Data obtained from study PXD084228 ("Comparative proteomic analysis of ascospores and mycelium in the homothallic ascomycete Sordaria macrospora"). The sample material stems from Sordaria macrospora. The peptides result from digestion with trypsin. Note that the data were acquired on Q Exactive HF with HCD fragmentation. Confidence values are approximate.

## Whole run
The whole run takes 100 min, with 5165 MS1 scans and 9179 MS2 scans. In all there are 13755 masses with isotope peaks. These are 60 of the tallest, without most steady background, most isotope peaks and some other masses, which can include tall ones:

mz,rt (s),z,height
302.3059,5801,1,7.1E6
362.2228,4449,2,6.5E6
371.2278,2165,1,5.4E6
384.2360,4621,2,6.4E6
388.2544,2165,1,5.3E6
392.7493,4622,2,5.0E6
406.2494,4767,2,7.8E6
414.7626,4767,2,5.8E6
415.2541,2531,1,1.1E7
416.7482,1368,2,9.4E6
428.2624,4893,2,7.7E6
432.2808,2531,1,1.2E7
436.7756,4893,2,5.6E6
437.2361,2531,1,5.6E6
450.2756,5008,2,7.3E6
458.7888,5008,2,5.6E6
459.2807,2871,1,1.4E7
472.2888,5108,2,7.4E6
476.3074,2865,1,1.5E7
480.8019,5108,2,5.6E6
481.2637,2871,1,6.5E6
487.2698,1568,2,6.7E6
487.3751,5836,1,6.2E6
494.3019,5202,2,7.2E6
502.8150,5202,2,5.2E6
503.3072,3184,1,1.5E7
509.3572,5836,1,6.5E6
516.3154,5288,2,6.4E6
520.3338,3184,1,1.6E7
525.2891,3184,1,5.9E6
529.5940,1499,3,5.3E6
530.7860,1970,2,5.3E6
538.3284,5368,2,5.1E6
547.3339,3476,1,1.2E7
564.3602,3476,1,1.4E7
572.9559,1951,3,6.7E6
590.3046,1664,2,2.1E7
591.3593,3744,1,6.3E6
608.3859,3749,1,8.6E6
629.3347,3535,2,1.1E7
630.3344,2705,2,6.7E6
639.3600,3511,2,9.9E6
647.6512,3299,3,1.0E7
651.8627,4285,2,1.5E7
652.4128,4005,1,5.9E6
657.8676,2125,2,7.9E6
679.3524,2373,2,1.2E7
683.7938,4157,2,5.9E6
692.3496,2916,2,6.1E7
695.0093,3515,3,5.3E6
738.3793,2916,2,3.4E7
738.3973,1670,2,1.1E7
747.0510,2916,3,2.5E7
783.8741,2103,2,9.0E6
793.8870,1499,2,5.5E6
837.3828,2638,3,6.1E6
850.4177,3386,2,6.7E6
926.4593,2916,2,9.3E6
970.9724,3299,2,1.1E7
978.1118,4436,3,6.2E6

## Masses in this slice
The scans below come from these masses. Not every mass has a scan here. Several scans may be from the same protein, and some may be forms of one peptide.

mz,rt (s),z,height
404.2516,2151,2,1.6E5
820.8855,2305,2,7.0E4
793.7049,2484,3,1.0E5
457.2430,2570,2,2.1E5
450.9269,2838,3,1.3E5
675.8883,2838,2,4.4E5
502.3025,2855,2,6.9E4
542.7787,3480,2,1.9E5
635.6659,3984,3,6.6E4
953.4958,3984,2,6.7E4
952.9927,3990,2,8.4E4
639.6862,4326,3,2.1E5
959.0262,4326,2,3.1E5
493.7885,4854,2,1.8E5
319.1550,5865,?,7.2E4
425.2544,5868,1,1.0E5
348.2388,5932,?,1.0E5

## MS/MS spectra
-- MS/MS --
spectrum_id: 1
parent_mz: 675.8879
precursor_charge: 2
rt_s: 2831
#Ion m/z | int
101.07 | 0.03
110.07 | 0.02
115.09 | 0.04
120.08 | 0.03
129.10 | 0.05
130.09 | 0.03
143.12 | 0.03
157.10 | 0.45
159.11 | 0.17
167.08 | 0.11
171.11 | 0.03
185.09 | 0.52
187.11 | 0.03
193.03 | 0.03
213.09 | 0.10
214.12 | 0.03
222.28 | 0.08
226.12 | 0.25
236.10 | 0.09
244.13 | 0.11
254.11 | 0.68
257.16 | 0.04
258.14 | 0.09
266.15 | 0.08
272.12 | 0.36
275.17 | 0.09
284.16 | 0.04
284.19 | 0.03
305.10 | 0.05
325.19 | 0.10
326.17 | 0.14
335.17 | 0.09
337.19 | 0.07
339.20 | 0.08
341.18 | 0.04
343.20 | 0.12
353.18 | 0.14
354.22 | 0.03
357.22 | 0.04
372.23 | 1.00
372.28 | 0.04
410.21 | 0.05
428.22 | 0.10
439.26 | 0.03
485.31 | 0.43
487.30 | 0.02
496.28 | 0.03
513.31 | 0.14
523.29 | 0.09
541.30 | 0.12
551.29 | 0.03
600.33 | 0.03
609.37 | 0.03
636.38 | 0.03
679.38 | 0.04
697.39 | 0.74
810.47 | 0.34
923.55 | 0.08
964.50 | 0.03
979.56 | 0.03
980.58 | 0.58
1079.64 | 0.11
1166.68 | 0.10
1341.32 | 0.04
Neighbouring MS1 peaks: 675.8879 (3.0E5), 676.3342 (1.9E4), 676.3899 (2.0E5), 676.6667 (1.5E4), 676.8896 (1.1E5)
Top candidate: SPSVGILPDLPQK
Match probability: 99%
Protein: DEAD/DEAH box helicase (SMACR_01134, A0A8S8ZM46)
Annotated peaks: {"275.17": "y2", "372.23": "y3", "485.31": "y4", "600.33": "y5", "697.39": "y6", "810.47": "y7", "923.55": "y8", "980.58": "y9", "1079.64": "y10", "1166.68": "y11", "185.09": "b2", "272.12": "b3", "428.22": "b5", "541.30": "b6", "979.56": "b10", "129.10": "y1-H2O", "130.09": "y1-NH3", "257.16": "y2-H2O", "258.14": "y2-NH3", "354.22": "y3-H2O", "679.38": "y6-H2O", "167.08": "b2-H2O", "254.11": "b3-H2O", "353.18": "b4-H2O", "410.21": "b5-H2O", "523.29": "b6-H2O", "636.38": "b7-H2O", "157.10": "a2", "244.13": "a3", "513.31": "a6", "143.12": "internal-GI-CO", "159.11": "internal-SV-CO", "171.11": "internal-GI", "187.11": "internal-SV", "213.09": "internal-PD", "226.12": "internal-PQ", "266.15": "internal-PSV-H2O", "284.16": "internal-PSV", "284.19": "internal-GIL", "326.17": "internal-LPD", "339.20": "internal-LPQ", "341.18": "internal-PSVG", "357.22": "internal-SVGI", "551.29": "internal-PDLPQ", "101.07": "imm Q"}

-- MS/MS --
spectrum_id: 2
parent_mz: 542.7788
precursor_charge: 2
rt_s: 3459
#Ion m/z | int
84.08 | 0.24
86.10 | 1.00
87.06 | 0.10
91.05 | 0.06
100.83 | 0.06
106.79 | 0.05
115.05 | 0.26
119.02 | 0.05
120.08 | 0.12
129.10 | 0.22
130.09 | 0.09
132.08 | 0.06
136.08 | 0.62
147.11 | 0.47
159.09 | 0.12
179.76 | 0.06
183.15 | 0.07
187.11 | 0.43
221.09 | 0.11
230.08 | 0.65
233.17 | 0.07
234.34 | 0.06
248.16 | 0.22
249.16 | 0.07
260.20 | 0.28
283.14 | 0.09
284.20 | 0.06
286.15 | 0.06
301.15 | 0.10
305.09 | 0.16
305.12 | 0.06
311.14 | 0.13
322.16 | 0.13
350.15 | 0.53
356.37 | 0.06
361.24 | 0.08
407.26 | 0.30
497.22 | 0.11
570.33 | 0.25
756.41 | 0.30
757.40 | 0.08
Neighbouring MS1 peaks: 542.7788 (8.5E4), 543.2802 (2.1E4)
Top candidate: GGDVWYFLK
Match probability: 99%
Protein: DEAD/DEAH box helicase (SMACR_01134, A0A8S8ZM46)
Annotated peaks: {"147.11": "y1", "260.20": "y2", "407.26": "y3", "570.33": "y4", "756.41": "y5", "115.05": "b2", "230.08": "b3", "129.10": "y1-H2O", "130.09": "y1-NH3", "311.14": "b4-H2O", "497.22": "b5-H2O", "87.06": "a2", "286.15": "internal-VW", "322.16": "internal-WY-CO", "350.15": "internal-WY", "84.08": "imm K-NH3", "86.10": "imm L/I", "120.08": "imm F", "136.08": "imm Y", "159.09": "imm W"}

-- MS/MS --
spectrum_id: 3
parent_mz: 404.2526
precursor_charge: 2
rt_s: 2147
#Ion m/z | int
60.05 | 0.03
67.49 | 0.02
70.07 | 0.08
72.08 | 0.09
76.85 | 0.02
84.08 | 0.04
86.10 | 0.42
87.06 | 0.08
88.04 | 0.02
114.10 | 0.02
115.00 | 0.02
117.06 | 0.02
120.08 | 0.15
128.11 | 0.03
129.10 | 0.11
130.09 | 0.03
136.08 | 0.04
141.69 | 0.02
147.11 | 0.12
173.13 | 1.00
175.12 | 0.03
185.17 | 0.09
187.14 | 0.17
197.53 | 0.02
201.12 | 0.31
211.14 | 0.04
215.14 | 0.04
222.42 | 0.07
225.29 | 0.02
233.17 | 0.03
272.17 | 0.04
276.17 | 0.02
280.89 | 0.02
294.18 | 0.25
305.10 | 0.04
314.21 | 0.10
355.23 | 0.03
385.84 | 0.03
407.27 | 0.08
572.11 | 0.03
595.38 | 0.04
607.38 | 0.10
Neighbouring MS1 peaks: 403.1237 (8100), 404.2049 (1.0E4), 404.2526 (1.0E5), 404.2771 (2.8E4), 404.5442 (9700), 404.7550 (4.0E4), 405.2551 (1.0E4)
Top candidate: SLTVIFK
Match probability: 85%
Could also be: other (15%)
Protein: DEAD/DEAH box helicase (SMACR_01134, A0A8S8ZM46)
Annotated peaks: {"147.11": "y1", "294.18": "y2", "407.27": "y3", "607.38": "y5", "201.12": "b2", "129.10": "y1-H2O", "130.09": "y1-NH3", "276.17": "y2-H2O", "60.05": "a1", "173.13": "a2", "187.14": "internal-LT-CO", "215.14": "internal-LT", "314.21": "internal-LTV", "72.08": "imm V", "84.08": "imm K-NH3", "86.10": "imm L/I", "120.08": "imm F"}

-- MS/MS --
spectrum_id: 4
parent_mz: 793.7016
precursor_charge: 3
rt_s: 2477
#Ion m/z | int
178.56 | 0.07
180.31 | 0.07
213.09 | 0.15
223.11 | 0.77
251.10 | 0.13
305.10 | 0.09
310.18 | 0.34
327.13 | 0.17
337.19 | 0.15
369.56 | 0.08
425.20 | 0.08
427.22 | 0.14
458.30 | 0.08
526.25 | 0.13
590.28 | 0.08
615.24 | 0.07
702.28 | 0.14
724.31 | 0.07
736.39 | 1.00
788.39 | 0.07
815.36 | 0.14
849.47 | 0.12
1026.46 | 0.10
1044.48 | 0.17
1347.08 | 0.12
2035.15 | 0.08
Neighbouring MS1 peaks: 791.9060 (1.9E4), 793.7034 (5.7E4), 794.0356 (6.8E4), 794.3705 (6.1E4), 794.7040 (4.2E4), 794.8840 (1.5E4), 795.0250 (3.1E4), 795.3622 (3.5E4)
Top candidate: SYADQHLAGTPDNC[Carbamidomethyl]LPLTDYK
Match probability: 90%
Protein: DEAD/DEAH box helicase (SMACR_01134, A0A8S8ZM46)
Annotated peaks: {"310.18": "y2", "425.20": "y3", "526.25": "y4", "736.39": "y6", "849.47": "y7", "251.10": "b2", "702.28": "b6", "1044.48": "b10", "1026.46": "b10-H2O", "223.11": "a2", "213.09": "internal-PD", "327.13": "internal-PDN", "427.22": "internal-PLTD"}

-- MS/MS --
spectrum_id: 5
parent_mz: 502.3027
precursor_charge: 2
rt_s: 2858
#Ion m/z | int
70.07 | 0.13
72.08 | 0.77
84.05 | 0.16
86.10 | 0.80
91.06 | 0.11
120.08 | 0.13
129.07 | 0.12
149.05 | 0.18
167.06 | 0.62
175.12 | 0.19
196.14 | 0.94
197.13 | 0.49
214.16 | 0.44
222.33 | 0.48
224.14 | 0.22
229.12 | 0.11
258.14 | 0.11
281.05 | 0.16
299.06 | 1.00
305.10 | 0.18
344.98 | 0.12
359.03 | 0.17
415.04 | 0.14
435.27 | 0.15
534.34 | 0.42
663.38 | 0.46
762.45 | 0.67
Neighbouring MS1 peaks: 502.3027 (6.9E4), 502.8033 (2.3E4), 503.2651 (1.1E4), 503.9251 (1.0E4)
Top candidate: QIVEVLFR
Match probability: 99%
Protein: DEAD/DEAH box helicase (SMACR_01134, A0A8S8ZM46)
Annotated peaks: {"175.12": "y1", "435.27": "y3", "534.34": "y4", "663.38": "y5", "762.45": "y6", "224.14": "b2-H2O", "214.16": "a2", "229.12": "internal-VE", "72.08": "imm V", "84.05": "imm E-H2O", "86.10": "imm L/I", "120.08": "imm F"}

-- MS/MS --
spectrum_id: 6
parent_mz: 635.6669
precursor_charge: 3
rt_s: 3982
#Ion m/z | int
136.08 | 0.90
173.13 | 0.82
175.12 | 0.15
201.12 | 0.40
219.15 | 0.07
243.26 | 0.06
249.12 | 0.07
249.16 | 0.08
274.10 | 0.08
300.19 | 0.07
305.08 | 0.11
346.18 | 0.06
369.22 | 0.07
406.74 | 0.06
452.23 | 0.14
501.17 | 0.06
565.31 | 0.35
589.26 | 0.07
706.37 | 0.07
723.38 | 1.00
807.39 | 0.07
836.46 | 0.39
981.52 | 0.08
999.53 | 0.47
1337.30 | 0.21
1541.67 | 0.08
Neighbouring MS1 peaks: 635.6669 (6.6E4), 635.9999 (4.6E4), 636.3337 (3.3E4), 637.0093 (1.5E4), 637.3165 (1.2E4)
Top candidate: TVVFTGDSVYLSALNYR
Match probability: 99%
Protein: DEAD/DEAH box helicase (SMACR_01134, A0A8S8ZM46)
Annotated peaks: {"175.12": "y1", "452.23": "y3", "565.31": "y4", "723.38": "y6", "836.46": "y7", "999.53": "y8", "201.12": "b2", "300.19": "b3", "807.39": "b8", "981.52": "y8-H2O", "173.13": "a2", "249.12": "internal-FT", "274.10": "internal-TGD", "136.08": "imm Y"}

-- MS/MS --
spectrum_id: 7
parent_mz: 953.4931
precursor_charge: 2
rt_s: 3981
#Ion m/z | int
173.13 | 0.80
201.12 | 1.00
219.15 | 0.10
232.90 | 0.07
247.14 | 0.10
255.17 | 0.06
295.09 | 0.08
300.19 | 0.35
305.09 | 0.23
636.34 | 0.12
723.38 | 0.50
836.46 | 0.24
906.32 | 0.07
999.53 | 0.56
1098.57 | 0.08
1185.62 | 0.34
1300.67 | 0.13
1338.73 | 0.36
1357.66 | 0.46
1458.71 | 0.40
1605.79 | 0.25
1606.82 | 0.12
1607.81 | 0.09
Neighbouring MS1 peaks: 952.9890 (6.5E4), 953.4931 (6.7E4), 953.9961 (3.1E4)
Top candidate: TVVFTGDSVYLSALNYR selected as M+1
Match probability: 99%
Protein: DEAD/DEAH box helicase (SMACR_01134, A0A8S8ZM46)
Annotated peaks: {"636.34": "y5", "723.38": "y6", "836.46": "y7", "999.53": "y8", "1098.57": "y9", "1185.62": "y10", "1300.67": "y11", "1357.66": "y12", "1458.71": "y13", "1605.79": "y14", "201.12": "b2", "300.19": "b3", "173.13": "a2", "219.15": "internal-VF-CO", "247.14": "internal-VF"}

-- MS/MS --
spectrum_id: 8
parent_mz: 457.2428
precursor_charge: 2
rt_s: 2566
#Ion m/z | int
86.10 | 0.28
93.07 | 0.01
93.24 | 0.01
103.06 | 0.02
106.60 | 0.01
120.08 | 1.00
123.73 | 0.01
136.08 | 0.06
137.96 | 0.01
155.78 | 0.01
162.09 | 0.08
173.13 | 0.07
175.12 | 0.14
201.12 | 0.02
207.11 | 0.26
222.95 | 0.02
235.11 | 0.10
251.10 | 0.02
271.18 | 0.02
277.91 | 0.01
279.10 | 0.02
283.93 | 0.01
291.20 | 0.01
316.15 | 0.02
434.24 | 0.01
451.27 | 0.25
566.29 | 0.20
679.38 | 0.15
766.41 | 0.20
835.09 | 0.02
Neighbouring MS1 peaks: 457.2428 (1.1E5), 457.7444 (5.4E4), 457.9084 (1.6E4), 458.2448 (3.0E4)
Top candidate: FSIDYLR
Match probability: 99%
Protein: DEAD/DEAH box helicase (SMACR_01134, A0A8S8ZM46)
Annotated peaks: {"175.12": "y1", "451.27": "y3", "566.29": "y4", "679.38": "y5", "766.41": "y6", "235.11": "b2", "271.18": "y2-NH3", "434.24": "y3-NH3", "207.11": "a2", "173.13": "internal-SI-CO", "201.12": "internal-SI", "251.10": "internal-DY-CO", "279.10": "internal-DY", "316.15": "internal-SID", "86.10": "imm L/I", "120.08": "imm F", "136.08": "imm Y"}

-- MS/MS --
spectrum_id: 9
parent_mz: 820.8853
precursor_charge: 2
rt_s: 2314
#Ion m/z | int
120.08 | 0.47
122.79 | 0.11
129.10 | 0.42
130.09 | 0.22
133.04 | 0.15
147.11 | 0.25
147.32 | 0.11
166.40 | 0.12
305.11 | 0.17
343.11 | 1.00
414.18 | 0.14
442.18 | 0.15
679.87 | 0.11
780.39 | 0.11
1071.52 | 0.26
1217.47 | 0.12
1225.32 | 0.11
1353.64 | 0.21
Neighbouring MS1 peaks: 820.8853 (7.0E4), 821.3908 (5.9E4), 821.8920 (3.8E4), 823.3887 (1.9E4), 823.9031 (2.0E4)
Top candidate: [Gln->pyro-Glu]-QAC[Carbamidomethyl]VQYKDEEFLK
Match probability: 90%
Protein: DEAD/DEAH box helicase (SMACR_01134, A0A8S8ZM46)
Annotated peaks: {"147.11": "y1", "780.39": "y6", "1071.52": "y8", "343.11": "b3", "442.18": "b4", "129.10": "y1-H2O", "130.09": "y1-NH3", "1217.47": "b10-NH3", "414.18": "a4", "120.08": "imm F", "133.04": "imm C(cam)"}

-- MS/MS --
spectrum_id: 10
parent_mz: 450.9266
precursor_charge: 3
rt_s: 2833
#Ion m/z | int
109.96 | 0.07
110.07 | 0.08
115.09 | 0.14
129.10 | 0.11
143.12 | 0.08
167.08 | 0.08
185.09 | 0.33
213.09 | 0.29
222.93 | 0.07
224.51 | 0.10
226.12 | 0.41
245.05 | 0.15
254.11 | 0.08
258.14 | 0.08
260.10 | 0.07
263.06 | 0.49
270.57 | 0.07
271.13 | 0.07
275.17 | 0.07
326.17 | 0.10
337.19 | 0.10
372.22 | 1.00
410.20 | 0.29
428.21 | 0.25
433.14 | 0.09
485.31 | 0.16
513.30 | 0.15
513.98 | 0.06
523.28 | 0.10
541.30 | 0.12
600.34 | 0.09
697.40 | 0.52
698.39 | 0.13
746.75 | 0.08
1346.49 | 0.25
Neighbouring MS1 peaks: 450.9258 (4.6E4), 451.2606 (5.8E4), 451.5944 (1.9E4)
Same neutral mass as scan 1, in a different charge state and at about the same time. Recurring here: scan 1's b2, b5, b6, y2, y3, y4, y5 and y6.
Top candidate: SPSVGILPDLPQK
Match probability: 99%
Protein: DEAD/DEAH box helicase (SMACR_01134, A0A8S8ZM46)
Annotated peaks: {"275.17": "y2", "372.22": "y3", "485.31": "y4", "600.34": "y5", "697.40": "y6", "185.09": "b2", "428.21": "b5", "541.30": "b6", "129.10": "y1-H2O", "258.14": "y2-NH3", "167.08": "b2-H2O", "254.11": "b3-H2O", "410.20": "b5-H2O", "523.28": "b6-H2O", "513.30": "a6", "213.09": "internal-PD", "226.12": "internal-PQ", "326.17": "internal-LPD"}

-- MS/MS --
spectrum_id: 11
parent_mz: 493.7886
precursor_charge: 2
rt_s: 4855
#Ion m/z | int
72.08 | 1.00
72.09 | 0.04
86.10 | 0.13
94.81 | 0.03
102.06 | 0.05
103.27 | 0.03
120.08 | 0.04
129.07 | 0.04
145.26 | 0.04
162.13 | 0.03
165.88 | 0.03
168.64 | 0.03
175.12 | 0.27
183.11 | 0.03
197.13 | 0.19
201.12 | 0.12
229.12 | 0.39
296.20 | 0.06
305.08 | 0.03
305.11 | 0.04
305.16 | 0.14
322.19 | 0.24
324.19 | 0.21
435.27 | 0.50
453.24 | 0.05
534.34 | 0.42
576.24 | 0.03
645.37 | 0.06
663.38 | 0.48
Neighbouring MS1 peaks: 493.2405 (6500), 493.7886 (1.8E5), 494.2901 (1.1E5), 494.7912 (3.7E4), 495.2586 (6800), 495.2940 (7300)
Against scan 5, this peptide measures about 17.03 Da lighter. Recurring here: that scan's y1, y3, y4 and y5.
Top candidate: [Gln->pyro-Glu]-QIVEVLFR
Match probability: 99%
Protein: DEAD/DEAH box helicase (SMACR_01134, A0A8S8ZM46)
Annotated peaks: {"175.12": "y1", "322.19": "y2", "435.27": "y3", "534.34": "y4", "663.38": "y5", "324.19": "b3", "453.24": "b4", "305.16": "y2-NH3", "645.37": "y5-H2O", "197.13": "a2", "296.20": "a3", "201.12": "internal-VE-CO", "229.12": "internal-VE", "72.08": "imm V", "86.10": "imm L/I", "102.06": "imm E", "120.08": "imm F"}

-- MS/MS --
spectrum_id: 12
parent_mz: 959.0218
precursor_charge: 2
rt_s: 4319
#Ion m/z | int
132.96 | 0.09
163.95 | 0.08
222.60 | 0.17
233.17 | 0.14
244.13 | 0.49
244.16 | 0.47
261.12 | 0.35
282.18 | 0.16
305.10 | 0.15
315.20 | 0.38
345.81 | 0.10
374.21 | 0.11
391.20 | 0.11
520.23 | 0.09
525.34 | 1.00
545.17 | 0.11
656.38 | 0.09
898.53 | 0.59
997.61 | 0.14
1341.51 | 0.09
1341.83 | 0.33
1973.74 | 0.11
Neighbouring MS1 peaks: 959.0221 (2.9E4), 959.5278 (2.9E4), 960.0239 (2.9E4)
Top candidate: SGVFLEESAVPYIPIAPK
Match probability: 90%
Protein: DEAD/DEAH box helicase (SMACR_01134, A0A8S8ZM46)
Annotated peaks: {"244.16": "y2", "315.20": "y3", "525.34": "y5", "898.53": "y8", "997.61": "y9", "244.13": "b3", "391.20": "b4", "261.12": "internal-PY", "282.18": "internal-PIA", "374.21": "internal-PYI"}

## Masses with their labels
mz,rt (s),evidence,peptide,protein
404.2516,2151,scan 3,SLTVIFK,DEAD/DEAH box helicase (A0A8S8ZM46)
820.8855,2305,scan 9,[Gln->pyro-Glu]-QAC[Carbamidomethyl]VQYKDEEFLK,DEAD/DEAH box helicase (A0A8S8ZM46)
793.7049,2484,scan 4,SYADQHLAGTPDNC[Carbamidomethyl]LPLTDYK,DEAD/DEAH box helicase (A0A8S8ZM46)
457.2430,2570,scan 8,FSIDYLR,DEAD/DEAH box helicase (A0A8S8ZM46)
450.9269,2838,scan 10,SPSVGILPDLPQK,DEAD/DEAH box helicase (A0A8S8ZM46)
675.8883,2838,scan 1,SPSVGILPDLPQK,DEAD/DEAH box helicase (A0A8S8ZM46)
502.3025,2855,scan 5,QIVEVLFR,DEAD/DEAH box helicase (A0A8S8ZM46)
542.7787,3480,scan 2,GGDVWYFLK,DEAD/DEAH box helicase (A0A8S8ZM46)
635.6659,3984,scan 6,TVVFTGDSVYLSALNYR,DEAD/DEAH box helicase (A0A8S8ZM46)
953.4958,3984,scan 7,TVVFTGDSVYLSALNYR selected as M+1,DEAD/DEAH box helicase (A0A8S8ZM46)
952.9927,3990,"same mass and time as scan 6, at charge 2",TVVFTGDSVYLSALNYR,DEAD/DEAH box helicase (A0A8S8ZM46)
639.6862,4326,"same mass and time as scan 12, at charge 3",SGVFLEESAVPYIPIAPK,DEAD/DEAH box helicase (A0A8S8ZM46)
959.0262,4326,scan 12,SGVFLEESAVPYIPIAPK,DEAD/DEAH box helicase (A0A8S8ZM46)
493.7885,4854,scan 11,[Gln->pyro-Glu]-QIVEVLFR,DEAD/DEAH box helicase (A0A8S8ZM46)
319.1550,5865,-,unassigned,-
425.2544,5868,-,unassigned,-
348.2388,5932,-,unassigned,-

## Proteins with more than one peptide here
- Scans 1, 2, 3, 4, 5, 6, 7, 8, 9, 10, 11 and 12: 9 peptides of DEAD/DEAH box helicase (SMACR_01134, A0A8S8ZM46). These scans cover residues 1264-1271, 1294-1310, 1405-1411, 1479-1491, 1496-1508, 1530-1550, 1604-1621, 1652-1660 and 1774-1780 of its 1798 residues.